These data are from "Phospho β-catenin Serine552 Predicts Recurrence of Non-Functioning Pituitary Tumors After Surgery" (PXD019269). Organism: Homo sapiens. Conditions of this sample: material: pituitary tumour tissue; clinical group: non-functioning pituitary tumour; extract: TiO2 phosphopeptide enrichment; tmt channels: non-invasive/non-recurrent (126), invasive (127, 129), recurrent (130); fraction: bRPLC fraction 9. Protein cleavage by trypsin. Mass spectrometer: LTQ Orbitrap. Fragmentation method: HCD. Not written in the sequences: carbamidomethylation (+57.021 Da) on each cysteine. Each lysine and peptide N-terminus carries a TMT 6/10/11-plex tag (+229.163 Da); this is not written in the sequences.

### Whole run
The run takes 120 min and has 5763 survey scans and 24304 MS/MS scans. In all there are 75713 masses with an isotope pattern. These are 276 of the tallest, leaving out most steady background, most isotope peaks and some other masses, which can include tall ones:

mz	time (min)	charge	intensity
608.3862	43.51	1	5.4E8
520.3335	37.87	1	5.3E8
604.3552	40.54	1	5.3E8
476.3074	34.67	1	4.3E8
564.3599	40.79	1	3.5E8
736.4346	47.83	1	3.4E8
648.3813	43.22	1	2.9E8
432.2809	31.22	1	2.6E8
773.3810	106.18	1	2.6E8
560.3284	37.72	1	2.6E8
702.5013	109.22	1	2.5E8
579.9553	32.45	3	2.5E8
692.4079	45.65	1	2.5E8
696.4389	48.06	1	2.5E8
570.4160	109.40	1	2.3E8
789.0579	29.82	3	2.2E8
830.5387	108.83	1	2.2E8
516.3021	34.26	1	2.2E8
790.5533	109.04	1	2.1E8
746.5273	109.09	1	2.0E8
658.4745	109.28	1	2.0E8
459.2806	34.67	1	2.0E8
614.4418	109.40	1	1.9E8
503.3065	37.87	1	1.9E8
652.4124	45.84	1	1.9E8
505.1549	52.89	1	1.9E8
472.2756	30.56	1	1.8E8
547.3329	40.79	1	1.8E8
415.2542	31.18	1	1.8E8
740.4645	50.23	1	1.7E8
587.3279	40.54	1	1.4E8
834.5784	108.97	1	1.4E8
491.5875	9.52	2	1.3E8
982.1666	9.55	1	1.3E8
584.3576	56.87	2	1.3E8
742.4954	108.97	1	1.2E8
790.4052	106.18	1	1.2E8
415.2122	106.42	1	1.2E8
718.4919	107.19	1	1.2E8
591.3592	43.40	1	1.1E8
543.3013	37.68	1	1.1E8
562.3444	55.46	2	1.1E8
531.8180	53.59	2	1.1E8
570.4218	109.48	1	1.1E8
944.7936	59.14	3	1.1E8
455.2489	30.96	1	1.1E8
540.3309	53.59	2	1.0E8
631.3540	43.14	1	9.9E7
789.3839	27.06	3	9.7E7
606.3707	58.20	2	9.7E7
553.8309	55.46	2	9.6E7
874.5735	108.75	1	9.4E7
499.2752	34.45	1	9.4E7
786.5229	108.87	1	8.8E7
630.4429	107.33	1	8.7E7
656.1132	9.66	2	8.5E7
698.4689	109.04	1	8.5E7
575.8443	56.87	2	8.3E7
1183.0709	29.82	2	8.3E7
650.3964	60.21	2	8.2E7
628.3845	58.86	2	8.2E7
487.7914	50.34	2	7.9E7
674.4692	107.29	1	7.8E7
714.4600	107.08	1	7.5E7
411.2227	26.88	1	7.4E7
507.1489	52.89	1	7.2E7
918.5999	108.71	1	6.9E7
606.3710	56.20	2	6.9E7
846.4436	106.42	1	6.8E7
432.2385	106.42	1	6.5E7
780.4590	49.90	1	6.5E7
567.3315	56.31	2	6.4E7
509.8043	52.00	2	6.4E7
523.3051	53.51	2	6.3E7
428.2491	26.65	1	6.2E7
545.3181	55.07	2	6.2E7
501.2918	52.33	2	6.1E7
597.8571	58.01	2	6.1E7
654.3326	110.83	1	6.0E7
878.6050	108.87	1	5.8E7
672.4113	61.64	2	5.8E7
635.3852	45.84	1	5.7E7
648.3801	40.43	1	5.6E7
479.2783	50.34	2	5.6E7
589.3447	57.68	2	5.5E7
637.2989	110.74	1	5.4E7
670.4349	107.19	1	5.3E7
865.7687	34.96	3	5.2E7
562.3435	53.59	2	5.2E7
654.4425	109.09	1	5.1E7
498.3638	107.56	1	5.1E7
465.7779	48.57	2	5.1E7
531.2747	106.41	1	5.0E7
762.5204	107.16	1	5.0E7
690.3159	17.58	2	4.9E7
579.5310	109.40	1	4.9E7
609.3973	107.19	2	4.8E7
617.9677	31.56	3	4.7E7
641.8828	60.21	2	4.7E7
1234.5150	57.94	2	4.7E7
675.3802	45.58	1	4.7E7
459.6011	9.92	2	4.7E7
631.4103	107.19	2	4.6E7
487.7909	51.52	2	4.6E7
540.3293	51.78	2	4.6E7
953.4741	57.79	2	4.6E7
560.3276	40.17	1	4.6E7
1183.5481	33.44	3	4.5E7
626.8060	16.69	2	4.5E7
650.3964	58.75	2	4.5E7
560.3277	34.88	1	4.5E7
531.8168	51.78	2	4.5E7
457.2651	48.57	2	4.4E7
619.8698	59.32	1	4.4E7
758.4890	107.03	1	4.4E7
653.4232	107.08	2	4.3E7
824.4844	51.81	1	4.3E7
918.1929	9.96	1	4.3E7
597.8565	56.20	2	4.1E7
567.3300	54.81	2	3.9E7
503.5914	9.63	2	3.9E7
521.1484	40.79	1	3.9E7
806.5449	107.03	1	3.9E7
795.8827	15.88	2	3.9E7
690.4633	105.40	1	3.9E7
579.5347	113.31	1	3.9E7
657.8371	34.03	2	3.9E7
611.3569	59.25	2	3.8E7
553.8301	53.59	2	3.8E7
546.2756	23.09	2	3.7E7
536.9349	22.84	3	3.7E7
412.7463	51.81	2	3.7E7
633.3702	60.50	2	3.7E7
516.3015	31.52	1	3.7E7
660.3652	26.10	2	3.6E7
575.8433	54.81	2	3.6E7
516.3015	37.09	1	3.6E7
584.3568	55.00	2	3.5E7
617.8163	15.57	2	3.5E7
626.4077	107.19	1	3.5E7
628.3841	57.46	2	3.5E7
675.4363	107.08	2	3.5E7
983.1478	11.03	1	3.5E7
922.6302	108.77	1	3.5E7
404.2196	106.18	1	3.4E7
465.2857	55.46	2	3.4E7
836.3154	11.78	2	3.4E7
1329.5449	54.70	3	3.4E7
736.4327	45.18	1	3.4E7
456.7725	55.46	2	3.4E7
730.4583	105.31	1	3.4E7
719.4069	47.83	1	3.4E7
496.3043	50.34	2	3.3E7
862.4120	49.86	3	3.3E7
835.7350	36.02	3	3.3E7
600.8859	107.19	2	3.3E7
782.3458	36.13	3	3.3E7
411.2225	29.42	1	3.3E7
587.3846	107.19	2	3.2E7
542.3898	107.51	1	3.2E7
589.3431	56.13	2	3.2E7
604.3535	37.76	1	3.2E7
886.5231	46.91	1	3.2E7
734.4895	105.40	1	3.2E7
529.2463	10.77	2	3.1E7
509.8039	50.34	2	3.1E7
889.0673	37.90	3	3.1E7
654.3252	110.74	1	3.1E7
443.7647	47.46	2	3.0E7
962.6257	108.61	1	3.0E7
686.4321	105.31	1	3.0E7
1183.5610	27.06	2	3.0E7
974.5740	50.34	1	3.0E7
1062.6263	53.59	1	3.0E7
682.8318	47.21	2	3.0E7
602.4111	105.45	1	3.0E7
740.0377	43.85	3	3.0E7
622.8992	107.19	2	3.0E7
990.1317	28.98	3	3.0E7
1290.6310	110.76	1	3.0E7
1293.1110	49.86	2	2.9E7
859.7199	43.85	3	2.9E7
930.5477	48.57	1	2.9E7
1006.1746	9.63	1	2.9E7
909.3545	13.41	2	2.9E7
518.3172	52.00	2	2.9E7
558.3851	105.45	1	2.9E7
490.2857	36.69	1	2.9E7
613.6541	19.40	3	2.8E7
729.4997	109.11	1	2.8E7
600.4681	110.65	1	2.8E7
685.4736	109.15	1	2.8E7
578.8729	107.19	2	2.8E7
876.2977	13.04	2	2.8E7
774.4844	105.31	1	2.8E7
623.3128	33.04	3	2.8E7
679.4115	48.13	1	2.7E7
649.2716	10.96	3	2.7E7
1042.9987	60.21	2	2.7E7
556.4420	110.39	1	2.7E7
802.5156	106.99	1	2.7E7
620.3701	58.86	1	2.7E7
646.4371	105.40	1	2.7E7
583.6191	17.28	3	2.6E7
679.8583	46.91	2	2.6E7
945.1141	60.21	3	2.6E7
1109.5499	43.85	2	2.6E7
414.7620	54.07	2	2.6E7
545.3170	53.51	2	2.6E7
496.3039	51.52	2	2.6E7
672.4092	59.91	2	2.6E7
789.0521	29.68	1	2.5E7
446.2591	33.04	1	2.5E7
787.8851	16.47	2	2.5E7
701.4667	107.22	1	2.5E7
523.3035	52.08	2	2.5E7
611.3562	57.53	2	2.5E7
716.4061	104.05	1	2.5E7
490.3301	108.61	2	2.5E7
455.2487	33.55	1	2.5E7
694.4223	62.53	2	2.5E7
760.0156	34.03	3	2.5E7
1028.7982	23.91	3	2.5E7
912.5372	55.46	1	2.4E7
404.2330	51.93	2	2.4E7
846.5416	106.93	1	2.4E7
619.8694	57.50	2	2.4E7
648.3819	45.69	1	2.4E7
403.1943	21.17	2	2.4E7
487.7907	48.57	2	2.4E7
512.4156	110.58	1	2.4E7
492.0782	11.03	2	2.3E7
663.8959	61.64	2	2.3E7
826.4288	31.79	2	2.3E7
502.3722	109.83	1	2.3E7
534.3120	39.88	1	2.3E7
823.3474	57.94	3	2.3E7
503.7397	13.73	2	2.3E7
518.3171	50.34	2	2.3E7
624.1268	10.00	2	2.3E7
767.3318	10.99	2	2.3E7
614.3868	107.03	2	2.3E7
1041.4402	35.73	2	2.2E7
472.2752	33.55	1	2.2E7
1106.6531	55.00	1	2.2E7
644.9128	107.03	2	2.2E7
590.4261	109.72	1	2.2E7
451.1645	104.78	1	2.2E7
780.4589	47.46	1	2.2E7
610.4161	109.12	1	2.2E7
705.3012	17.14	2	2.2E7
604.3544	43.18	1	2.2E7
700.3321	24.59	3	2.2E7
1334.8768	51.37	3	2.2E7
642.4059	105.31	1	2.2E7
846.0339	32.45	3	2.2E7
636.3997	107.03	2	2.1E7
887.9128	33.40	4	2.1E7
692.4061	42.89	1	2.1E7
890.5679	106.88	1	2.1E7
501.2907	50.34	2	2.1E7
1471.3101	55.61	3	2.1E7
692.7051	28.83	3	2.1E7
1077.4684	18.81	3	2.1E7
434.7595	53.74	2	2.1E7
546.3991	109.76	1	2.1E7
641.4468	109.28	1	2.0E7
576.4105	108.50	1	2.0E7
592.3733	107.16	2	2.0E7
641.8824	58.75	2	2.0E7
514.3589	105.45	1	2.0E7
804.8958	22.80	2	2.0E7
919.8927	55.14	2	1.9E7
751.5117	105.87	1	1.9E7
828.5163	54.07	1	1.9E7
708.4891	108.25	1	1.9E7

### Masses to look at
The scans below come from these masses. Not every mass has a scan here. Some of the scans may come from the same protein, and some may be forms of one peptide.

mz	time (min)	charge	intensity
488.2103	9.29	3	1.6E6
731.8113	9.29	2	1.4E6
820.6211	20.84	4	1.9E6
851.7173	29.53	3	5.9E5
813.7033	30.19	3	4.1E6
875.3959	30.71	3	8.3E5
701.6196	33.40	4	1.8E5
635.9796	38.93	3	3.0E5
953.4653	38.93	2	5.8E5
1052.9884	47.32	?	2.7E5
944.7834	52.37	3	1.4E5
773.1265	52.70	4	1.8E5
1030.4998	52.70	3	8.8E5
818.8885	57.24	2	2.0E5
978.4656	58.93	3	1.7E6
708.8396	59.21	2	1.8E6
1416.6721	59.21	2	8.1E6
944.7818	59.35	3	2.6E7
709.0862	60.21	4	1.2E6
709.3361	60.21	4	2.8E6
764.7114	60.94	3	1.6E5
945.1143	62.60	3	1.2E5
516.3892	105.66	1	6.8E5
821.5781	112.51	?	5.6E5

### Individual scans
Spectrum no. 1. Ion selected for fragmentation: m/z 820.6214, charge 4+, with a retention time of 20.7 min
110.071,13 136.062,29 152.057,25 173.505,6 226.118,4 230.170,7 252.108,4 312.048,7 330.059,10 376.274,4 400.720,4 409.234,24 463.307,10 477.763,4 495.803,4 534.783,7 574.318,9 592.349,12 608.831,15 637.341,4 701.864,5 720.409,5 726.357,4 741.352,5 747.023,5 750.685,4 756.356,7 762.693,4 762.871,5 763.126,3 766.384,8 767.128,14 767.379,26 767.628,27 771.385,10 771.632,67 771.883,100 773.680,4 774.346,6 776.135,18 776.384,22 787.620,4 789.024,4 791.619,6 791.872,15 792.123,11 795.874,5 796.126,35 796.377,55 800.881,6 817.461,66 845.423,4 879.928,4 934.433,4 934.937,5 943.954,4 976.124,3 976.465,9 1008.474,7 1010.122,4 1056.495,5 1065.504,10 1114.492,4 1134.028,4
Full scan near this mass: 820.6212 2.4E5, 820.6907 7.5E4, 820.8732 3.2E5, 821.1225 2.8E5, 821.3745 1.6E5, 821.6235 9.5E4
What each peak is: y1 at 376.274, y2 at 463.307, y3 at 592.349, y4 at 720.409, y5 at 817.461, y5²⁺ at 409.234, y6²⁺ at 477.763, y7²⁺ at 534.783, b6²⁺ at 574.318, y5-NH3²⁺ at 400.720, y11-H3PO4²⁺ at 726.357, y15-H3PO4²⁺ at 934.433, b7-H3PO4²⁺ at 608.831, b8-H3PO4²⁺ at 637.341, b9-H3PO4²⁺ at 701.864, b10-H3PO4²⁺ at 766.384, b12-H3PO4²⁺ at 845.423, b16-H3PO4²⁺ at 1114.492, parent-H3PO4⁴⁺ at 796.126, H immonium at 110.071, cleaved tag at 230.170, parent-H3PO4⁴⁺ iso1 at 796.377, y15-H3PO4²⁺ iso1 at 934.937
Best match: EKSSQES(ph)GEETGS(ph)QENHPQESK [fair, 75%] or EKSS(ph)QESGEETGS(ph)QENHPQESK [speculative, 10%] or EKS(ph)SQESGEETGS(ph)QENHPQESK [speculative, 10%]
From: Secretogranin-1 (CHGB, P05060)

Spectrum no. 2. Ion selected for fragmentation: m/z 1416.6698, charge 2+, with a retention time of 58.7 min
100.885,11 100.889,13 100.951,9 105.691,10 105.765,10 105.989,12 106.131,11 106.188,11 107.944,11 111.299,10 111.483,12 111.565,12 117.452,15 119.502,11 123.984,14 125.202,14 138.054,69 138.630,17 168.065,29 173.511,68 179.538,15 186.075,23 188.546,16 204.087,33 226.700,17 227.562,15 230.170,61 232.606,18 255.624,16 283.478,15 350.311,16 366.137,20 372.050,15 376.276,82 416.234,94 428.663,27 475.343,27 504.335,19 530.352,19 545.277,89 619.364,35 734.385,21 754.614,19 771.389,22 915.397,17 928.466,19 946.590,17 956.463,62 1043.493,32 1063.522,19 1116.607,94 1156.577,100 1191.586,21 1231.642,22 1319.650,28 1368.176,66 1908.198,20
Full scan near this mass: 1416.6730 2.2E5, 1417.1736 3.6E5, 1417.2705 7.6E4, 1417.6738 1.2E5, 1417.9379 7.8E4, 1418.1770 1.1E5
What each peak is: y1 at 376.276, y2 at 475.343, b2 at 416.234, b3 at 545.277, b6 at 956.463, b7 at 1043.493, b8 at 1156.577, b9 at 1319.650, y8-H3PO4 at 1116.607, y9-H3PO4 at 1231.642, a6 at 928.466, cleaved tag at 230.170
Best match: ADEPQWSLYPSDSQVS(ph)EEVK [fair, 75%] or ADEPQWSLYPSDS(ph)QVSEEVK [speculative, 20%]
From: Secretogranin-1 (CHGB, P05060)

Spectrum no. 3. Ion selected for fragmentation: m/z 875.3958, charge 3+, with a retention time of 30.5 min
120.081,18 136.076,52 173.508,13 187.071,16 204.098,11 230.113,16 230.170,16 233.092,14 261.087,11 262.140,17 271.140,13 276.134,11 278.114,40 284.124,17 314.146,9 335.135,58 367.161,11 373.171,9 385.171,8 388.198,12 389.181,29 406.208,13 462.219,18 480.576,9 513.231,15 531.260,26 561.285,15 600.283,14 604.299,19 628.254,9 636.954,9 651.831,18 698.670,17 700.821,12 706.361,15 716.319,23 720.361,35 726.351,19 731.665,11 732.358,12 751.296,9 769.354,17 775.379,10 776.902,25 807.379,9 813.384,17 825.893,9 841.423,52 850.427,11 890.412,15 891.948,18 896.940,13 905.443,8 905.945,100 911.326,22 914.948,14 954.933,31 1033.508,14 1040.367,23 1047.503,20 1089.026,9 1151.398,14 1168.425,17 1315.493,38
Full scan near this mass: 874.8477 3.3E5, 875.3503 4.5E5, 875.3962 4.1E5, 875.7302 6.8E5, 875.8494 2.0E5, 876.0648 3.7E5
What each peak is: y2 at 204.098, y7 at 716.319, b3 at 531.260, b8²⁺ at 700.821, b9²⁺ at 769.354, b10²⁺ at 825.893, b11²⁺ at 890.412, b12²⁺ at 954.933, y2-NH3 at 187.071, y3-H2O at 314.146, b4-H3PO4 at 600.283, b8-H3PO4²⁺ at 651.831, b9-H3PO4²⁺ at 720.361, b10-H3PO4²⁺ at 776.902, b11-H3PO4²⁺ at 841.423, b12-H3PO4²⁺ at 905.945, b15-H3PO4²⁺ at 1047.503, int EPG at 284.124, int PGET at 385.171, int PGETQ at 513.231, cleaved tag at 230.170
Best match: GEDS(ph)SEEKHLEEPGETQNA [fair, 75%] or GEDSS(ph)EEKHLEEPGETQNA [speculative, 20%]
From: Secretogranin-1 (CHGB, P05060)

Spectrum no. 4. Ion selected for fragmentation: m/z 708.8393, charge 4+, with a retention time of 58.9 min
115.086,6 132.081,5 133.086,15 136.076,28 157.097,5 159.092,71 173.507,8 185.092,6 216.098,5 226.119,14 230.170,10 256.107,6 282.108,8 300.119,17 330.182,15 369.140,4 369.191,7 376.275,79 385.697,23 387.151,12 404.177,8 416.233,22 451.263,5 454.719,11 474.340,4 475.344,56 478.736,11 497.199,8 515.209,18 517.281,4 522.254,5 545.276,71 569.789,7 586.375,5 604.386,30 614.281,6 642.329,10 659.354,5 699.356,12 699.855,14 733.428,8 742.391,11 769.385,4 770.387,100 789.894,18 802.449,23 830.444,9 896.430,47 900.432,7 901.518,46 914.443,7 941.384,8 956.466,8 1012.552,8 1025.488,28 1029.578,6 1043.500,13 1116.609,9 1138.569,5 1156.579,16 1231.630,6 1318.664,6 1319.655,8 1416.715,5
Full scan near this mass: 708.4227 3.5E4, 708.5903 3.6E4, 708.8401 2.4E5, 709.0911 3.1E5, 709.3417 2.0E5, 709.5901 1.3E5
What each peak is: y1 at 376.275, y2 at 475.344, y3 at 604.386, y4 at 733.428, y5 at 900.432, b2 at 416.233, b3 at 545.276, b4 at 642.329, b5 at 770.387, b6 at 956.466, b7 at 1043.500, b8 at 1156.579, b9 at 1319.655, y3-H2O at 586.375, y5-H3PO4 at 802.449, y6-H3PO4 at 901.518, y6-H3PO4²⁺ at 451.263, y7-H3PO4 at 1029.578, y8-H3PO4 at 1116.609, y9-H3PO4 at 1231.630, y10-H3PO4 at 1318.664, y12-H3PO4²⁺ at 789.894, b7-H2O at 1025.488, b8-H2O at 1138.569, a3 at 517.281, a5 at 742.391, int PS-CO at 157.097, int PS at 185.092, int SQ at 216.098, int PQ at 226.119, int PSD-H2O at 282.108, int PSD at 300.119, int PSDS at 387.151, int PSDSQ at 515.209, int PSDSQV at 614.281, Y immonium at 136.076, W immonium at 159.092, cleaved tag at 230.170
Best match: ADEPQWSLYPSDSQVS(ph)EEVK [firm, 99%]
From: Secretogranin-1 (CHGB, P05060)

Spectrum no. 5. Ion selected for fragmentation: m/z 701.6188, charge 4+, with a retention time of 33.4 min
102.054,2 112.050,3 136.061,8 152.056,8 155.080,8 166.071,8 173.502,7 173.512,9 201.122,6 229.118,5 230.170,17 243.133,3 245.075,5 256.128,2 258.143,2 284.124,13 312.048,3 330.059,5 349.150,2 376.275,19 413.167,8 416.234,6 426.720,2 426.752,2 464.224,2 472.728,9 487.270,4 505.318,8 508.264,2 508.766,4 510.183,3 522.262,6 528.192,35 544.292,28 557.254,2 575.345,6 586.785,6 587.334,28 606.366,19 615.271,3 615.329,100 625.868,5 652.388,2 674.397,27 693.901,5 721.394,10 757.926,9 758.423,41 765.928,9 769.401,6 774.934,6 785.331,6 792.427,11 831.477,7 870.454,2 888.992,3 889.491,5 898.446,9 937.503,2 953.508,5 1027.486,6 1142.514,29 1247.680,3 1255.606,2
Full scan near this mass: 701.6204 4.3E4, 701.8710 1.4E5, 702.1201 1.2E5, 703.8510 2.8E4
What each peak is: y1 at 376.275, y2 at 505.318, y3 at 606.366, y4 at 721.394, y5 at 792.427, y6²⁺ at 575.345, y7²⁺ at 625.868, y10²⁺ at 774.934, y11²⁺ at 831.477, y12²⁺ at 888.992, y13²⁺ at 953.508, b2 at 416.234, b3 at 487.270, b4 at 544.292, b5 at 615.329, b7 at 769.401, b8 at 898.446, b9 at 1027.486, b10 at 1142.514, b11 at 1255.606, y10-H2O²⁺ at 765.928, a5 at 587.334, a8 at 870.454, int PG at 155.080, int DI-CO at 201.122, int DI at 229.118, int ED at 245.075, int PGE at 284.124, int PGEE at 413.167, int PGEED at 528.192, int P(ox)TKAD at 758.423, E immonium at 102.054, cleaved tag at 230.170, y12²⁺ iso1 at 889.491
Best match: GEAGAPGEEDIQGP(ox)TKADTEK [tentative, 45%] or none of these [tentative, 55%]
From: Secretogranin-1 (CHGB, P05060), if the peptide is right

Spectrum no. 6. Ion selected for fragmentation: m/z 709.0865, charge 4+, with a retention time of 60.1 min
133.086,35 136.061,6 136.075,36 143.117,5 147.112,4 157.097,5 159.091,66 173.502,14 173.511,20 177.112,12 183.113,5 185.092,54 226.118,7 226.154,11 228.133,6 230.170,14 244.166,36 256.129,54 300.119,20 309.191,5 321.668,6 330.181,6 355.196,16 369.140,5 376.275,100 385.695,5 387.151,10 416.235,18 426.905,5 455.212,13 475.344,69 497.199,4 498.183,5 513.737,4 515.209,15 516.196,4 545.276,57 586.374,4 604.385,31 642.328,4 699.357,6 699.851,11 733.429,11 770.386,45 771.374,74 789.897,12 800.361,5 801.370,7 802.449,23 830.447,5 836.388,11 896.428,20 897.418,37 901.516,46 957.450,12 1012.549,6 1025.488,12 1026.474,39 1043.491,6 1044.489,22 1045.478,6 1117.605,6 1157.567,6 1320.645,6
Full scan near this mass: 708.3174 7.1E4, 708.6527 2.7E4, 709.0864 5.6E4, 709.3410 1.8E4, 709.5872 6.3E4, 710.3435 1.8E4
What each peak is: y1 at 376.275, y2 at 475.344, y3 at 604.385, y4 at 733.429, b2 at 416.235, b3 at 545.276, b4 at 642.328, b5 at 771.374, b6 at 957.450, b7 at 1044.489, b8 at 1157.567, y3-H2O at 586.374, y5-H2O at 802.449, y6-H2O at 901.516, b7-H2O at 1026.474, int PS-CO at 157.097, int PS at 185.092, int QV at 228.133, int PSD at 300.119, int PSDS at 387.151, int PSDSQ at 515.209, Y immonium at 136.075, W immonium at 159.091, cleaved tag at 230.170
Best match: ADEPQ(deam)WSLY(ph)PSDSQVSEEVK [tentative, 45%] or ADEPQWSLYPSDSQVS(ph)EEVK with an M+1 precursor [tentative, 45%]
From: Secretogranin-1 (CHGB, P05060)

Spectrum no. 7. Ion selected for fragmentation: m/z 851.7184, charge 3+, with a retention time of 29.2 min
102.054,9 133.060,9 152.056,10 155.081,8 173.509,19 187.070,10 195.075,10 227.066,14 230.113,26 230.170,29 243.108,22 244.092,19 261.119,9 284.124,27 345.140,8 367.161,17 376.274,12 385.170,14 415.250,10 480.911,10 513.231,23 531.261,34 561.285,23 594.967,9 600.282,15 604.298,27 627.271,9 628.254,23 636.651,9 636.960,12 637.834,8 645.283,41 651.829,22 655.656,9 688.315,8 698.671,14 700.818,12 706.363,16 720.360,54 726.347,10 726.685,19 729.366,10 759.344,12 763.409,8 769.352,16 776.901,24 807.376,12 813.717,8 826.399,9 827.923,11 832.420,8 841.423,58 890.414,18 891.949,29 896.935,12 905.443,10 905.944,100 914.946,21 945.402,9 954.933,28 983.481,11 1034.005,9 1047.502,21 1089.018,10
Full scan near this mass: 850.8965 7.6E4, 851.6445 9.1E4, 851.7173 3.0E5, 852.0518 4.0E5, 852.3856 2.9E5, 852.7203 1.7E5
What each peak is: y1 at 133.060, y2 at 261.119, y6 at 645.283, b3 at 531.261, b8²⁺ at 700.818, b9²⁺ at 769.352, b11²⁺ at 890.414, b12²⁺ at 954.933, y2-H2O at 243.108, y2-NH3 at 244.092, y3-NH3 at 345.140, y6-H2O at 627.271, y6-NH3 at 628.254, b4-H3PO4 at 600.282, b7-H3PO4 at 945.402, b8-H3PO4²⁺ at 651.829, b9-H3PO4²⁺ at 720.360, b10-H3PO4²⁺ at 776.901, b11-H3PO4²⁺ at 841.423, b12-H3PO4²⁺ at 905.944, b15-H3PO4²⁺ at 1047.502, int PG at 155.081, int GE at 187.070, int TQ at 230.113, int EPG at 284.124, int PGET at 385.170, int PGETQ at 513.231, E immonium at 102.054, cleaved tag at 230.170
Best match: GEDS(ph)SEEKHLEEPGETQN [fair, 80%] or GEDSS(ph)EEKHLEEPGETQN [speculative, 20%]
From: Secretogranin-1 (CHGB, P05060)

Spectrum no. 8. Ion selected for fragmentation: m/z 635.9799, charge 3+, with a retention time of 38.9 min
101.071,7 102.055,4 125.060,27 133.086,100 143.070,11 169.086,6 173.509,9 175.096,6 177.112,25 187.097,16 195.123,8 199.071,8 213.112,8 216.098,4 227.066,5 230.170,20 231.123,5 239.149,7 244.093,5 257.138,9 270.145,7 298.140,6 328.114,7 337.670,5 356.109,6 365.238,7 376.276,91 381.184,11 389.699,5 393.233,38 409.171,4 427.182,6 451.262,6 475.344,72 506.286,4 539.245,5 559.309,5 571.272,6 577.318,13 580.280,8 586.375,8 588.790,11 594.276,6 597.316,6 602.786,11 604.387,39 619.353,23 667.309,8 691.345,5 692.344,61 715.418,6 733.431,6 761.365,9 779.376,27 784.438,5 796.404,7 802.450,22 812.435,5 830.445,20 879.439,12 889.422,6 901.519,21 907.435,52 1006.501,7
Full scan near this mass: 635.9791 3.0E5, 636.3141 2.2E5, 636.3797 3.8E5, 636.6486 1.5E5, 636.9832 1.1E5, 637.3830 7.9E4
Against scan 4, this peptide measures about 926.41 Da lighter. The peaks in common include scan 4's y1, y2, y3 and y4.
What each peak is: y1 at 376.276, y2 at 475.344, y3 at 604.387, y4 at 733.431, b1 at 393.233, b3 at 577.318, b4 at 692.344, b5 at 779.376, b6 at 907.435, b7 at 1006.501, y3-H2O at 586.375, y4-H2O at 715.418, y5-H3PO4 at 802.450, y6-H3PO4 at 901.519, y6-H3PO4²⁺ at 451.262, b3-H2O at 559.309, b5-H2O at 761.365, b6-H2O at 889.422, a1 at 365.238, a6 at 879.439, int SQ at 216.098, Q immonium at 101.071, E immonium at 102.055, cleaved tag at 230.170
Best match: YPSDSQVS(ph)EEVK [firm, 99%]
From: Secretogranin-1 (CHGB, P05060)

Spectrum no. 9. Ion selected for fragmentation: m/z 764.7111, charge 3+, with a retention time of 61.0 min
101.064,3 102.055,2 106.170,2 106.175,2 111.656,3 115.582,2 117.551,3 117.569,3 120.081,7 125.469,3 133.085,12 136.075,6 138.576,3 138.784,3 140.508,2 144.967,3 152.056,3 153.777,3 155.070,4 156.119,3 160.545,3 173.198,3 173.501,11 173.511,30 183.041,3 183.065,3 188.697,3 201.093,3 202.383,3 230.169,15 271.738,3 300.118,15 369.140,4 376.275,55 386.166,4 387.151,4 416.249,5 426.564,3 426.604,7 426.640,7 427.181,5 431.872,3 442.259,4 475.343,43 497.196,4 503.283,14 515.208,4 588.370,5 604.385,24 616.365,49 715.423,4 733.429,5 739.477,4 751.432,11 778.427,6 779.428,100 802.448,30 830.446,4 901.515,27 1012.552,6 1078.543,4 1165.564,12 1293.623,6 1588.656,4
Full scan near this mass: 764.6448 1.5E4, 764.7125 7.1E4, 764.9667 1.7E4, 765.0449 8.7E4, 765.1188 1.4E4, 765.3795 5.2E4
Compared with scan 8, this peptide measures about 386.19 Da heavier. Shared peaks include that scan's y1, y2, y3 and y4. Moved by the same mass: that scan's b1 to 779.428 (b4 here), b4 to 1078.543 (b7 here), b5 to 1165.564 (b8 here), b6 to 1293.623 (b9 here).
What each peak is: y1 at 376.275, y2 at 475.343, y3 at 604.385, y4 at 733.429, b1 at 416.249, b2 at 503.283, b3 at 616.365, b4 at 779.428, b7 at 1078.543, b8 at 1165.564, b9 at 1293.623, y4-H2O at 715.423, y5-H3PO4 at 802.448, y6-H3PO4 at 901.515, a3 at 588.370, a4 at 751.432, int PSD at 300.118, int PSDS at 387.151, int PSDSQ at 515.208, E immonium at 102.055, Y immonium at 136.075, cleaved tag at 230.169
Best match: WSLYPSDSQVS(ph)EEVK [firm, 99%]
From: Secretogranin-1 (CHGB, P05060)

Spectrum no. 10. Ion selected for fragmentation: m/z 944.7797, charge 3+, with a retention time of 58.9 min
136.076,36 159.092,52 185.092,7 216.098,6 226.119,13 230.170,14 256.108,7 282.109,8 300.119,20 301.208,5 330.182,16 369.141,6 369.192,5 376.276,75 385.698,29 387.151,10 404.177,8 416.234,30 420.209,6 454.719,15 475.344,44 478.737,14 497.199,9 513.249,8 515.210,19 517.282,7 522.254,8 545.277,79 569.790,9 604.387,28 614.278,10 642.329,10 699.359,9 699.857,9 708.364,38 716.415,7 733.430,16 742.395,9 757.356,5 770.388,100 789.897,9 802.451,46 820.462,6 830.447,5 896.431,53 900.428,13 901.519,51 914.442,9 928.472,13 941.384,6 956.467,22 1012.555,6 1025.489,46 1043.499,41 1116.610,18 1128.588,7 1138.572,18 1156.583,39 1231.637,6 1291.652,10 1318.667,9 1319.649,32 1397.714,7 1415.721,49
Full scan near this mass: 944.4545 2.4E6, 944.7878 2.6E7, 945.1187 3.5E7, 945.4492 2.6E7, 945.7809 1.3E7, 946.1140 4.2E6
Same neutral mass as scan 4, at another charge and at about the same time. The peaks in common include scan 4's b7, b8, b9, y1, y2, y3, y4 and y5.
What each peak is: y1 at 376.276, y2 at 475.344, y3 at 604.387, y4 at 733.430, y5 at 900.428, y11²⁺ at 757.356, b1 at 301.208, b2 at 416.234, b3 at 545.277, b4 at 642.329, b5 at 770.388, b6 at 956.467, b7 at 1043.499, b8 at 1156.583, b9 at 1319.649, y5-H3PO4 at 802.451, y6-H3PO4 at 901.519, y8-H3PO4 at 1116.610, y9-H3PO4 at 1231.637, y10-H3PO4 at 1318.667, y11-H3PO4 at 1415.721, y11-H3PO4²⁺ at 708.364, y12-H3PO4²⁺ at 789.897, b7-H2O at 1025.489, b8-H2O at 1138.572, a3 at 517.282, a5 at 742.395, a6 at 928.472, a8 at 1128.588, a9 at 1291.652, int PS at 185.092, int SQ at 216.098, int PQ at 226.119, int PSD-H2O at 282.109, int PSD at 300.119, int PSDS at 387.151, int PSDSQ at 515.210, int PSDSQV at 614.278, Y immonium at 136.076, W immonium at 159.092, cleaved tag at 230.170
Best match: ADEPQWSLYPSDSQVS(ph)EEVK [firm, 99%]
From: Secretogranin-1 (CHGB, P05060)

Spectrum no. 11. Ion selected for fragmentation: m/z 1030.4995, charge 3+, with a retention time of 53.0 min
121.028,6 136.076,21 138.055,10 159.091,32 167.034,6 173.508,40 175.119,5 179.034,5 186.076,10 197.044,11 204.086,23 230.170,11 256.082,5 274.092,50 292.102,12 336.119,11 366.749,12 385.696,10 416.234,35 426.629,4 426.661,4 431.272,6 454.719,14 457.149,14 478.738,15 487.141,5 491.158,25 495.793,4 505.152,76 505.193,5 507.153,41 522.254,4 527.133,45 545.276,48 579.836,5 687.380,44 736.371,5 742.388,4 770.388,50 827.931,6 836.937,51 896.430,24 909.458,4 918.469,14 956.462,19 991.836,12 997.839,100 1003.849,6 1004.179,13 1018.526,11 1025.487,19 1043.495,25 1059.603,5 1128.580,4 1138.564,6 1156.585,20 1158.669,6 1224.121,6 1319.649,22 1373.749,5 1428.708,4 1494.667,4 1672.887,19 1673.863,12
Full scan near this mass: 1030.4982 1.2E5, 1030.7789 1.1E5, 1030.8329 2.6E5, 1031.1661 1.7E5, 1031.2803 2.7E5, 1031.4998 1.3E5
Compared with scan 4, the neutral mass is about 257.15 Da heavier. Shared peaks include scan 4's b2, b3, b5, b6, b7, b8 and b9.
What each peak is: y1 at 175.119, y4²⁺ at 366.749, y5²⁺ at 431.272, y6²⁺ at 495.793, y10²⁺ at 736.371, b2 at 416.234, b3 at 545.276, b5 at 770.388, b6 at 956.462, b7 at 1043.495, b8 at 1156.585, b9 at 1319.649, y7-H3PO4 at 1059.603, y8-H3PO4 at 1158.669, y8-H3PO4²⁺ at 579.836, y10-H3PO4 at 1373.749, y10-H3PO4²⁺ at 687.380, y13-H3PO4²⁺ at 836.937, y14-H3PO4²⁺ at 918.469, y16-H3PO4²⁺ at 1018.526, y19-H3PO4²⁺ at 1224.121, b7-H2O at 1025.487, b8-H2O at 1138.564, a5 at 742.388, a8 at 1128.580, parent-H3PO4³⁺ at 997.839, Y immonium at 136.076, W immonium at 159.091, cleaved tag at 230.170
Best match: ADEPQWSLYPSDSQVS(ph)EEVKTR [good, 95%]
From: Secretogranin-1 (CHGB, P05060)

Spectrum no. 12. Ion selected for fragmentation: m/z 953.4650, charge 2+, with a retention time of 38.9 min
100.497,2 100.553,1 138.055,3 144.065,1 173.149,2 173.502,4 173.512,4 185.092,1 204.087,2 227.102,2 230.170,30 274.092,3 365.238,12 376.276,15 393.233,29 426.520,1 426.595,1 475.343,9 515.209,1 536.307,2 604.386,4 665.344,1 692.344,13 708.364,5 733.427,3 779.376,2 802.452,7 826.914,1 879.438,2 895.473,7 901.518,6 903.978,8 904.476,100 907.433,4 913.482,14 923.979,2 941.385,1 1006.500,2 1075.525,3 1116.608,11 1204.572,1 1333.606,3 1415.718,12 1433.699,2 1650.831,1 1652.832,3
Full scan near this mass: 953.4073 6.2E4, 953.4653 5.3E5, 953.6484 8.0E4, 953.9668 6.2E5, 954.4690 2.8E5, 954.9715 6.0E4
The same neutral mass as scan 8, in a different charge state and at about the same time. Recurring here: that scan's b4, b5, b6, b7, y1, y2, y3 and y4.
What each peak is: y1 at 376.276, y2 at 475.343, y3 at 604.386, y4 at 733.427, b1 at 393.233, b4 at 692.344, b5 at 779.376, b6 at 907.433, b7 at 1006.500, y5-H3PO4 at 802.452, y6-H3PO4 at 901.518, y8-H3PO4 at 1116.608, y11-H3PO4 at 1415.718, y11-H3PO4²⁺ at 708.364, b8-H3PO4 at 1075.525, b9-H3PO4 at 1204.572, b10-H3PO4 at 1333.606, a1 at 365.238, a6 at 879.438, parent-H3PO4²⁺ at 904.476, int PS at 185.092, int PSDSQ at 515.209, cleaved tag at 230.170
Best match: YPSDSQVS(ph)EEVK [firm, 99%]
From: Secretogranin-1 (CHGB, P05060)

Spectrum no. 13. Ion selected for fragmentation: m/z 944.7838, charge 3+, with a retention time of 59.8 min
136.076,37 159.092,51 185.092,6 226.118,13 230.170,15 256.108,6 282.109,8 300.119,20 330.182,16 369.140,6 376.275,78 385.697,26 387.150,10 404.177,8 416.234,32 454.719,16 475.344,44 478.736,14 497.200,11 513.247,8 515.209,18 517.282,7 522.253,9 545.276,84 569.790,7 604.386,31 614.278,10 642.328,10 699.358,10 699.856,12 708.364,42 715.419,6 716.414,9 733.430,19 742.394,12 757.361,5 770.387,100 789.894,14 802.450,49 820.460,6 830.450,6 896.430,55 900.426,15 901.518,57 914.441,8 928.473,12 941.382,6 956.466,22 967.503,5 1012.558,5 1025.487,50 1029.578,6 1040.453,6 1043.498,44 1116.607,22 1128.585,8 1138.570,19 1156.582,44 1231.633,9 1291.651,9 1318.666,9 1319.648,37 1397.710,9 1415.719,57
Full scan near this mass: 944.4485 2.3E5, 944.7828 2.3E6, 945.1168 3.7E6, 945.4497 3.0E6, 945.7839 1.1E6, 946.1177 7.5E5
The same neutral mass as scan 4, at another charge. The peaks in common include that scan's b7, b8, b9, y1, y2, y3, y4 and y5.
What each peak is: y1 at 376.275, y2 at 475.344, y3 at 604.386, y4 at 733.430, y5 at 900.426, b2 at 416.234, b3 at 545.276, b4 at 642.328, b5 at 770.387, b6 at 956.466, b7 at 1043.498, b8 at 1156.582, b9 at 1319.648, y4-H2O at 715.419, y5-H3PO4 at 802.450, y6-H3PO4 at 901.518, y7-H3PO4 at 1029.578, y8-H3PO4 at 1116.607, y9-H3PO4 at 1231.633, y10-H3PO4 at 1318.666, y11-H3PO4 at 1415.719, y11-H3PO4²⁺ at 708.364, y12-H3PO4²⁺ at 789.894, b7-H2O at 1025.487, b8-H2O at 1138.570, a3 at 517.282, a5 at 742.394, a6 at 928.473, a8 at 1128.585, a9 at 1291.651, int PS at 185.092, int PQ at 226.118, int PSD-H2O at 282.109, int PSD at 300.119, int PSDS at 387.150, int PSDSQ at 515.209, int PSDSQV at 614.278, Y immonium at 136.076, W immonium at 159.092, cleaved tag at 230.170
Best match: ADEPQWSLYPSDSQVS(ph)EEVK [firm, 99%]
From: Secretogranin-1 (CHGB, P05060)

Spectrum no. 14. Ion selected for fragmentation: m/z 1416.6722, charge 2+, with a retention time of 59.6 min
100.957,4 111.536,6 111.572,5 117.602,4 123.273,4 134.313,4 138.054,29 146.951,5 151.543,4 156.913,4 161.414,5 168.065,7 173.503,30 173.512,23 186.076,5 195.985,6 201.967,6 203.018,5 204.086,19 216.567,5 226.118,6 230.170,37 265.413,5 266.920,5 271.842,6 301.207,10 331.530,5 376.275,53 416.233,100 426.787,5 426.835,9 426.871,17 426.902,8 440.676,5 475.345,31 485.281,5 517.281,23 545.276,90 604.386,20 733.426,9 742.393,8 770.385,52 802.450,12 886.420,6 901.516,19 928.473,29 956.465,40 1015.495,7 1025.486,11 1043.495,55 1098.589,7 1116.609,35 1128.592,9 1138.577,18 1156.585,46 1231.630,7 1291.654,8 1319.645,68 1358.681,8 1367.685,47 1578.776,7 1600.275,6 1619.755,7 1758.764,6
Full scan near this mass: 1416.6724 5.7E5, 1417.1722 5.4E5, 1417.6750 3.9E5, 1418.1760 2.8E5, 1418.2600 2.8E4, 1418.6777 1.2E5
Same neutral mass as scan 13, at another charge and at about the same time. The peaks in common include scan 13's b6, b7, b8, b9, y1, y2, y3 and y4.
What each peak is: y1 at 376.275, y2 at 475.345, y3 at 604.386, y4 at 733.426, b1 at 301.207, b2 at 416.233, b3 at 545.276, b5 at 770.385, b6 at 956.465, b7 at 1043.495, b8 at 1156.585, b9 at 1319.645, y5-H3PO4 at 802.450, y6-H3PO4 at 901.516, y8-H3PO4 at 1116.609, y9-H3PO4 at 1231.630, y12-H3PO4 at 1578.776, y13-H2O²⁺ at 886.420, b7-H2O at 1025.486, b8-H2O at 1138.577, a3 at 517.281, a5 at 742.393, a6 at 928.473, a7 at 1015.495, a8 at 1128.592, a9 at 1291.654, parent-H3PO4²⁺ at 1367.685, int PQ at 226.118, cleaved tag at 230.170
Best match: ADEPQWSLYPSDSQVS(ph)EEVK [firm, 98%]
From: Secretogranin-1 (CHGB, P05060)

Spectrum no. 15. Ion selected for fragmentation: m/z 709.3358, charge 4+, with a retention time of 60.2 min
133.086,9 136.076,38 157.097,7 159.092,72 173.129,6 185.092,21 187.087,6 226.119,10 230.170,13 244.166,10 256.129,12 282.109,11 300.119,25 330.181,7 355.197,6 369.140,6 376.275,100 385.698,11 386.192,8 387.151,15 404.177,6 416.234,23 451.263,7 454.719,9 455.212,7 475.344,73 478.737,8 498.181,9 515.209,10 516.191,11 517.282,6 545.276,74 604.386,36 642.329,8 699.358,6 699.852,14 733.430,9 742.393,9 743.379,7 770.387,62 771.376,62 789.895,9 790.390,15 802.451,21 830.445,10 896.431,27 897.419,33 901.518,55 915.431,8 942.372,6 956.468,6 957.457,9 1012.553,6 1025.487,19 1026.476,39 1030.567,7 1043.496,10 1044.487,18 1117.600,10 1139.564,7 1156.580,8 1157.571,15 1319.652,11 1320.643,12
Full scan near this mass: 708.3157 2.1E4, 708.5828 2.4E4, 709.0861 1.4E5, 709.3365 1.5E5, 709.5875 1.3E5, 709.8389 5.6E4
What each peak is: y1 at 376.275, y2 at 475.344, y3 at 604.386, y4 at 733.430, b2 at 416.234, b3 at 545.276, b4 at 642.329, b5 at 770.387, b6 at 956.468, b7 at 1043.496, b8 at 1156.580, b9 at 1319.652, y5-H3PO4 at 802.451, y6-H3PO4 at 901.518, y6-H3PO4²⁺ at 451.263, y7-H3PO4 at 1030.567, y8-H3PO4 at 1117.600, y12-H3PO4²⁺ at 790.390, b7-H2O at 1025.487, b7-NH3 at 1026.476, b8-NH3 at 1139.564, a3 at 517.282, a5 at 742.393, int PS-CO at 157.097, int PS at 185.092, int PQ at 226.119, int PSD-H2O at 282.109, int PSD at 300.119, int PSDS at 387.151, int PSDSQ(deam) at 516.191, Y immonium at 136.076, W immonium at 159.092, cleaved tag at 230.170
Best match: ADEPQWSLYPSDSQ(deam)VS(ph)EEVK with an M+1 precursor [good, 90%]
From: Secretogranin-1 (CHGB, P05060)

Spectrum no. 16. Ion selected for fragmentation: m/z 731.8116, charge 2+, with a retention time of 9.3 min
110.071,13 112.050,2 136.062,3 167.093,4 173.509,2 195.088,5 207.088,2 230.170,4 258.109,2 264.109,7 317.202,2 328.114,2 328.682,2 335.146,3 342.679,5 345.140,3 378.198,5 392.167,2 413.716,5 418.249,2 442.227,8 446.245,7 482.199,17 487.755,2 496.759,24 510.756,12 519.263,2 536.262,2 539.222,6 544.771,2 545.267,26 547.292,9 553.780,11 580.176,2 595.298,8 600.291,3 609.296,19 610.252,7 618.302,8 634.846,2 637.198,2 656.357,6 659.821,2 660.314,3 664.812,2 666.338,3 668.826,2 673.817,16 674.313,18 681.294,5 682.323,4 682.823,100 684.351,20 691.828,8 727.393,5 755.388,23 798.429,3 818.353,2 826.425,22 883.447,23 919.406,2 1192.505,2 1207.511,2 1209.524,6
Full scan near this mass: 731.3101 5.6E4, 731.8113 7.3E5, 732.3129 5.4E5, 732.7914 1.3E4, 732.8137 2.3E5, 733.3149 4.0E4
What each peak is: y4 at 580.176, y5 at 637.198, b1 at 317.202, b2 at 446.245, b3 at 547.292, b4 at 684.351, b5 at 755.388, b5²⁺ at 378.198, b6 at 826.425, b6²⁺ at 413.716, b7 at 883.447, b7²⁺ at 442.227, b8²⁺ at 510.756, y2-H2O at 258.109, y3-H3PO4 at 345.140, y4-H3PO4 at 482.199, y5-H3PO4 at 539.222, y6-H3PO4 at 610.252, y7-H3PO4 at 681.294, y8-H3PO4 at 818.353, y9-H3PO4 at 919.406, b4-H2O at 666.338, b9-H3PO4²⁺ at 545.267, b10-H3PO4²⁺ at 609.296, a2 at 418.249, a4 at 656.357, a5 at 727.393, a6 at 798.429, parent-H3PO4²⁺ at 682.823, int GH-CO at 167.093, int GH at 195.088, H immonium at 110.071, cleaved tag at 230.170
Best match: SETHAAGHS(ph)QE [firm, 99%]
From: Secretogranin-1 (CHGB, P05060)

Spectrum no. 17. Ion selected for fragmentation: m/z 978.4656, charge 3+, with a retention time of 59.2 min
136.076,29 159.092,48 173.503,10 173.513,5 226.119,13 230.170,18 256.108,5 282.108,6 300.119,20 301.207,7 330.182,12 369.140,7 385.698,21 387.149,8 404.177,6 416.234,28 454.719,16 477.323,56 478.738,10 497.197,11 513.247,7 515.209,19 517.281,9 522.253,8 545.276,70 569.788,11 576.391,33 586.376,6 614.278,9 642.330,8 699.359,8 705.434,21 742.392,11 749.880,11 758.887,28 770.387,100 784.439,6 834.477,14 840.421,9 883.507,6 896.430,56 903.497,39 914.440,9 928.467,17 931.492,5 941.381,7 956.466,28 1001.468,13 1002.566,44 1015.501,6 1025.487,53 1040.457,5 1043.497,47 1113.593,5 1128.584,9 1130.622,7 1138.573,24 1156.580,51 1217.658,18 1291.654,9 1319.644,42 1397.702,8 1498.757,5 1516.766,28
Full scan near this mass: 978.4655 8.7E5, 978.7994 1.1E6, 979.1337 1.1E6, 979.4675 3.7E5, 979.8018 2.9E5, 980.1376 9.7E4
Against scan 14, this peptide measures about 101.05 Da heavier. Recurring here: scan 14's b1, b2, b3, b5, b6, b7, b8 and b9. Shifted by that mass: scan 14's y1 to 477.323 (y2 here), y2 to 576.391 (y3 here), y3 to 705.434 (y4 here), y4 to 834.477 (y5 here).
What each peak is: y2 at 477.323, y3 at 576.391, y4 at 705.434, y5 at 834.477, y6 at 1001.468, b1 at 301.207, b2 at 416.234, b3 at 545.276, b4 at 642.330, b5 at 770.387, b6 at 956.466, b7 at 1043.497, b8 at 1156.580, b9 at 1319.644, y6-H3PO4 at 903.497, y7-H3PO4 at 1002.566, y8-H3PO4 at 1130.622, y9-H3PO4 at 1217.658, y12-H3PO4 at 1516.766, y12-H3PO4²⁺ at 758.887, y13-H3PO4²⁺ at 840.421, b7-H2O at 1025.487, b8-H2O at 1138.573, a3 at 517.281, a5 at 742.392, a6 at 928.467, a7 at 1015.501, a8 at 1128.584, a9 at 1291.654, int PQ at 226.119, int PSD-H2O at 282.108, int PSD at 300.119, int PSDS at 387.149, int PSDSQ at 515.209, int EVK at 586.376, int PSDSQV at 614.278, Y immonium at 136.076, W immonium at 159.092, cleaved tag at 230.170
Best match: ADEPQWSLYPSDSQVS(ph)EEVKT [firm, 98%]
From: Secretogranin-1 (CHGB, P05060)

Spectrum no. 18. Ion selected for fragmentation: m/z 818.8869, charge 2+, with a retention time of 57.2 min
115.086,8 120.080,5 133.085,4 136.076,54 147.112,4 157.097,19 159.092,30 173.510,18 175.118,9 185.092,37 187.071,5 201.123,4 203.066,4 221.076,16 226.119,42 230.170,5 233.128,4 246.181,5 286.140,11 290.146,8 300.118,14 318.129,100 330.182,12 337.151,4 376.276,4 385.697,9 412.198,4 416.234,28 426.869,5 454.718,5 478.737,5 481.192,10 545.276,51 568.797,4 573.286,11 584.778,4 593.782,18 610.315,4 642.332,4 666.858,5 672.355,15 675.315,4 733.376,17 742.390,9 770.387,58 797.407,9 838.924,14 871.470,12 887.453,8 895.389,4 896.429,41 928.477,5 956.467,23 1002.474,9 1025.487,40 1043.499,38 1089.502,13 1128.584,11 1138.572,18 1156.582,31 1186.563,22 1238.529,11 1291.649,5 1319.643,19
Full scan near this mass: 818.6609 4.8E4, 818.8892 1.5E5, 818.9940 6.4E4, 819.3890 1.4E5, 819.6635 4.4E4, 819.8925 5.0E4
Relative to scan 10, this peptide measures about 1195.56 Da lighter. The peaks in common include that scan's b2, b3, b4, b5, b6, b7, b8 and b9.
What each peak is: y2 at 221.076, y3 at 318.129, y4 at 481.192, b2 at 416.234, b3 at 545.276, b4 at 642.332, b5 at 770.387, b6 at 956.467, b7 at 1043.499, b8 at 1156.582, b9 at 1319.643, y2-H2O at 203.066, y3-H2O at 300.118, b7-H2O at 1025.487, b8-H2O at 1138.572, a5 at 742.390, a6 at 928.477, a8 at 1128.584, a9 at 1291.649, int PS-CO at 157.097, int PS at 185.092, int SL at 201.123, int PQ at 226.119, int PQW at 412.198, Y immonium at 136.076, W immonium at 159.092, cleaved tag at 230.170
Best match: ADEPQWSLYPSD [firm, 99%]
From: Secretogranin-1 (CHGB, P05060)

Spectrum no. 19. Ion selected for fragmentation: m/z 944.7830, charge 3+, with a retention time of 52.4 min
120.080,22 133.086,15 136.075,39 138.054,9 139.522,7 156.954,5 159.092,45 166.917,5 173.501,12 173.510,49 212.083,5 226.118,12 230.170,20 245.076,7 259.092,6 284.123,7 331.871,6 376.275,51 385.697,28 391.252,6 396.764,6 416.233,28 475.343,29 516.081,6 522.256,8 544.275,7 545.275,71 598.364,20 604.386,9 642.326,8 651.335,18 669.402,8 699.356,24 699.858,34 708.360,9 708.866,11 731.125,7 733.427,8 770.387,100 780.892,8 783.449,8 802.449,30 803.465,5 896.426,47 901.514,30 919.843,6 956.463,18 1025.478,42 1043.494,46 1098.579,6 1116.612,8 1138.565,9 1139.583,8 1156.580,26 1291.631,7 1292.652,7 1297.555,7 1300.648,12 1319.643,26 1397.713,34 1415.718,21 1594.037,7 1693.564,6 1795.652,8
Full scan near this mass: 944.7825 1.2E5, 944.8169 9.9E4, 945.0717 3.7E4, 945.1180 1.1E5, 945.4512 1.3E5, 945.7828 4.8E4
The same neutral mass as scan 4, in a different charge state, but 7 min earlier. Recurring here: scan 4's b6, b7, b8, b9, y1, y2, y3 and y4.
What each peak is: y1 at 376.275, y2 at 475.343, y3 at 604.386, y4 at 733.427, b2 at 416.233, b3 at 545.275, b4 at 642.326, b5 at 770.387, b6 at 956.463, b7 at 1043.494, b8 at 1156.580, b9 at 1319.643, y5-H3PO4 at 802.449, y6-H3PO4 at 901.514, y8-H3PO4 at 1116.612, y11-H3PO4 at 1415.718, y11-H3PO4²⁺ at 708.360, b7-H2O at 1025.478, b8-H2O at 1138.565, int PQ at 226.118, int DE at 245.076, int EE at 259.092, Y immonium at 136.075, W immonium at 159.092, cleaved tag at 230.170, y11-H3PO4²⁺ iso1 at 708.866
Best match: ADEPQWSLYPSDSQVS(ph)EEVK [firm, 99%]
From: Secretogranin-1 (CHGB, P05060)

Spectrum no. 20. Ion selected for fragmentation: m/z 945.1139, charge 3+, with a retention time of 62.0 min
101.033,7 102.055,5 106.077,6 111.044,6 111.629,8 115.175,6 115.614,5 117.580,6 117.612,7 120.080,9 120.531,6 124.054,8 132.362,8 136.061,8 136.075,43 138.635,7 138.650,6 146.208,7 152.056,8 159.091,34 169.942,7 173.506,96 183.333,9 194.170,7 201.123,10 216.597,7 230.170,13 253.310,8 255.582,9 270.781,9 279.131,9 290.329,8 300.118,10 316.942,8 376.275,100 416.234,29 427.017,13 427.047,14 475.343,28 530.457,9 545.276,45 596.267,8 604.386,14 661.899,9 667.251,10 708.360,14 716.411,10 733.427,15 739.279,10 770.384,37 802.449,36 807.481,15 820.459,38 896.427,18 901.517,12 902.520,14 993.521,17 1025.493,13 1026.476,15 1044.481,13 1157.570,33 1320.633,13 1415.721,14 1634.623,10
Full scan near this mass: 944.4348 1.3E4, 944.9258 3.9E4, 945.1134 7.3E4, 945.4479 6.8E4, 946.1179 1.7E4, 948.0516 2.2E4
What each peak is: y1 at 376.275, y2 at 475.343, y3 at 604.386, y4 at 733.427, b2 at 416.234, b3 at 545.276, b5 at 770.384, y5-H3PO4 at 802.449, y6-H3PO4 at 901.517, y11-H3PO4 at 1415.721, y11-H3PO4²⁺ at 708.360, b7-H2O at 1025.493, b7-NH3 at 1026.476, int SL at 201.123, int PSD at 300.118, E immonium at 102.055, Y immonium at 136.075, W immonium at 159.091, cleaved tag at 230.170, y6-H3PO4 iso1 at 902.520
Best match: ADEPQWSLYPSDSQVS(ph)EEVK with an M+1 precursor [tentative, 50%] or ADEPQWSLYPSDS(ph)QVSEEVK with an M+1 precursor [speculative, 20%] or ADEPQWSLYPS(ph)DSQVSEEVK with an M+1 precursor [speculative, 20%]
From: Secretogranin-1 (CHGB, P05060)

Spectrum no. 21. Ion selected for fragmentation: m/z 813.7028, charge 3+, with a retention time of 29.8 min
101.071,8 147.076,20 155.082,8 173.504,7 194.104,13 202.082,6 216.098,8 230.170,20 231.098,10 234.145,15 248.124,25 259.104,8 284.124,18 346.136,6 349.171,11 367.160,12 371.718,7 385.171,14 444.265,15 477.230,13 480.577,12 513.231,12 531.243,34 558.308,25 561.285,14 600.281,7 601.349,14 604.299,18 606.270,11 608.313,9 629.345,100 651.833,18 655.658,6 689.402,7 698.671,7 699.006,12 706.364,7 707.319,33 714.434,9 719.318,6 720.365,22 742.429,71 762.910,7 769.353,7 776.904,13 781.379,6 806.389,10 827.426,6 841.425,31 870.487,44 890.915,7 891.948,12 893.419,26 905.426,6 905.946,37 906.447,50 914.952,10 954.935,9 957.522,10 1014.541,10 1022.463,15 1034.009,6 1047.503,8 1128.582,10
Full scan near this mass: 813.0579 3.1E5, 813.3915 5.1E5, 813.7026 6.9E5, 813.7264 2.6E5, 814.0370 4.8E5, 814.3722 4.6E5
What each peak is: y1 at 147.076, y2 at 248.124, y5 at 531.243, b9²⁺ at 769.353, b12²⁺ at 954.935, y2-NH3 at 231.098, y5-H2O at 513.231, b4-H3PO4 at 600.281, b8-H3PO4²⁺ at 651.833, b9-H3PO4²⁺ at 720.365, b10-H3PO4²⁺ at 776.904, b11-H3PO4²⁺ at 841.425, b12-H3PO4²⁺ at 905.946, b15-H3PO4²⁺ at 1047.503, int EPG at 284.124, int PGET at 385.171, Q immonium at 101.071, cleaved tag at 230.170, b12-H3PO4²⁺ iso1 at 906.447
Best match: GEDS(ph)SEEKHLEEPGETQ [fair, 70%] or GEDSS(ph)EEKHLEEPGETQ [speculative, 25%]
From: Secretogranin-1 (CHGB, P05060)

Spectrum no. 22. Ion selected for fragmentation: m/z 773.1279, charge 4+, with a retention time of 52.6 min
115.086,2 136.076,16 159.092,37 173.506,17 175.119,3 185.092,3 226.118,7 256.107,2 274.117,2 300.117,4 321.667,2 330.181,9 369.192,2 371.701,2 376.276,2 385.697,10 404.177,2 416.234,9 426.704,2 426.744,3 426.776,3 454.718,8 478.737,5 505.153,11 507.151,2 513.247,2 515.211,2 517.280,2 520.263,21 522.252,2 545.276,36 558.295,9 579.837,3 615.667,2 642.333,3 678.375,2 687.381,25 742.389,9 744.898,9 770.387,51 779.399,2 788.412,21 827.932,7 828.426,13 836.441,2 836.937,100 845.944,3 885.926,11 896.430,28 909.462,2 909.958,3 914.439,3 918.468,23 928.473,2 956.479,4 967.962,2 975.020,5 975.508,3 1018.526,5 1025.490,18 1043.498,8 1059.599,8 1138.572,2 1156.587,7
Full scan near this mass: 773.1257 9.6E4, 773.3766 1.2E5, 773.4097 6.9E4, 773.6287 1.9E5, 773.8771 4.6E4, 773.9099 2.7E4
The same neutral mass as scan 11, at another charge and at about the same time. Shared peaks include that scan's b2, b3, b5, b7, b8 and y1.
What each peak is: y1 at 175.119, y13²⁺ at 885.926, b2 at 416.234, b3 at 545.276, b4 at 642.333, b5 at 770.387, b7 at 1043.498, b8 at 1156.587, y7-H3PO4 at 1059.599, y8-H3PO4²⁺ at 579.837, y10-H3PO4²⁺ at 687.381, y11-H3PO4²⁺ at 744.898, y12-H3PO4²⁺ at 788.412, y13-H3PO4²⁺ at 836.937, y14-H3PO4²⁺ at 918.468, y15-H3PO4²⁺ at 975.020, y16-H3PO4²⁺ at 1018.526, b7-H2O at 1025.490, b8-H2O at 1138.572, a3 at 517.280, a5 at 742.389, int PS at 185.092, int PQ at 226.118, int WS-H2O at 256.107, int WS at 274.117, int PSD at 300.117, int PSDSQ at 515.211, Y immonium at 136.076, W immonium at 159.092
Best match: ADEPQWSLYPSDSQVS(ph)EEVKTR [tentative, 60%] or ADEPQWSLYPSDSQVSEEVKT(ph)R [speculative, 35%]
From: Secretogranin-1 (CHGB, P05060)

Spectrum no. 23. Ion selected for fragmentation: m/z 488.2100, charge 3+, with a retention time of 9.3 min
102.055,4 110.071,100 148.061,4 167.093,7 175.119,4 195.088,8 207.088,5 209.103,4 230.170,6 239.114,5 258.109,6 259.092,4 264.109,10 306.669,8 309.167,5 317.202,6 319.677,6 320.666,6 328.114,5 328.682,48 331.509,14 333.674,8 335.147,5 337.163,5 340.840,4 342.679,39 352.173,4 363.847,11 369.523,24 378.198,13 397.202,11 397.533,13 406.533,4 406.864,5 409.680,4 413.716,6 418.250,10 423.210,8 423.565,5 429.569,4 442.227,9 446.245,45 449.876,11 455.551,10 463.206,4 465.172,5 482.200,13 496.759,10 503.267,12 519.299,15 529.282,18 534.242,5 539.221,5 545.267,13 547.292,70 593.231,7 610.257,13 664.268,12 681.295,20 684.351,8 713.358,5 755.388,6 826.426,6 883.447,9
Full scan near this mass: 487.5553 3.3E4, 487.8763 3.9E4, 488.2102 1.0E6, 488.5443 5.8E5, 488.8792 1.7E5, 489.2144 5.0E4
Same neutral mass as scan 16, at another charge and at about the same time. Shared peaks include that scan's b3, b4, b5, b5²⁺, b6, b6²⁺, b7 and b7²⁺.
What each peak is: y1 at 148.061, b1 at 317.202, b2 at 446.245, b3 at 547.292, b4 at 684.351, b4²⁺ at 342.679, b5 at 755.388, b5²⁺ at 378.198, b6 at 826.426, b6²⁺ at 413.716, b7 at 883.447, b7²⁺ at 442.227, y2-H2O at 258.109, y2-NH3 at 259.092, y5-H3PO4 at 539.221, y6-H3PO4 at 610.257, y7-H3PO4 at 681.295, y8-H3PO4²⁺ at 409.680, b3-H2O at 529.282, b4-H2O²⁺ at 333.674, b9-H3PO4²⁺ at 545.267, a2 at 418.250, a3 at 519.299, parent-H3PO4³⁺ at 455.551, int GH-CO at 167.093, int GH at 195.088, int HA at 209.103, int TH at 239.114, int HAAG at 337.163, E immonium at 102.055, H immonium at 110.071, cleaved tag at 230.170
Best match: SETHAAGHS(ph)QE [firm, 99%]
From: Secretogranin-1 (CHGB, P05060)

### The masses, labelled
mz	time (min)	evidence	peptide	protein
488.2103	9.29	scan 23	SETHAAGHS(ph)QE	CHGB
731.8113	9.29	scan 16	SETHAAGHS(ph)QE	CHGB
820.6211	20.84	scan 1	EKSSQES(ph)GEETGS(ph)QENHPQESK (site uncertain)	CHGB
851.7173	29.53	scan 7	GEDS(ph)SEEKHLEEPGETQN (site uncertain)	CHGB
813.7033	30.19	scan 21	GEDS(ph)SEEKHLEEPGETQ (site uncertain)	CHGB
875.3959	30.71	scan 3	GEDS(ph)SEEKHLEEPGETQNA (site uncertain)	CHGB
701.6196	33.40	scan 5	GEAGAPGEEDIQGP(ox)TKADTEK (only a guess)	CHGB, if the peptide is right
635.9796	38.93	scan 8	YPSDSQVS(ph)EEVK	CHGB
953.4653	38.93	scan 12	YPSDSQVS(ph)EEVK	CHGB
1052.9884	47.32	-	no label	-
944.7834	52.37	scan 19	ADEPQWSLYPSDSQVS(ph)EEVK	CHGB
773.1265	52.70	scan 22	ADEPQWSLYPSDSQVS(ph)EEVKTR (site uncertain)	CHGB
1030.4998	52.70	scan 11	ADEPQWSLYPSDSQVS(ph)EEVKTR	CHGB
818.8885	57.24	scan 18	ADEPQWSLYPSD	CHGB
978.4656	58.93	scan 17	ADEPQWSLYPSDSQVS(ph)EEVKT	CHGB
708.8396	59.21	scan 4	ADEPQWSLYPSDSQVS(ph)EEVK	CHGB
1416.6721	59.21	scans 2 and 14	ADEPQWSLYPSDSQVS(ph)EEVK	CHGB
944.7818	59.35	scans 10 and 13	ADEPQWSLYPSDSQVS(ph)EEVK	CHGB
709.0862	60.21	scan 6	ADEPQ(deam)WSLY(ph)PSDSQVSEEVK (modification uncertain)	CHGB
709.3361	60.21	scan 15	ADEPQWSLYPSDSQ(deam)VS(ph)EEVK with an M+1 precursor	CHGB
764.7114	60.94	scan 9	WSLYPSDSQVS(ph)EEVK	CHGB
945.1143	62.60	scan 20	ADEPQWSLYPSDSQVS(ph)EEVK with an M+1 precursor (site uncertain)	CHGB
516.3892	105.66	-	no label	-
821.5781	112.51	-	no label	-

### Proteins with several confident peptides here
- Scans 1, 2, 3, 4, 6, 7, 8, 9, 10, 11, 12, 13, 14, 15, 16, 17, 18, 19, 20, 21, 22 and 23: 11 peptides of Secretogranin-1 (CHGB, P05060). These scans cover residues 134-155, 179-197, 217-227 and 233-254 of its 677 residues. Scan 5 may belong here too.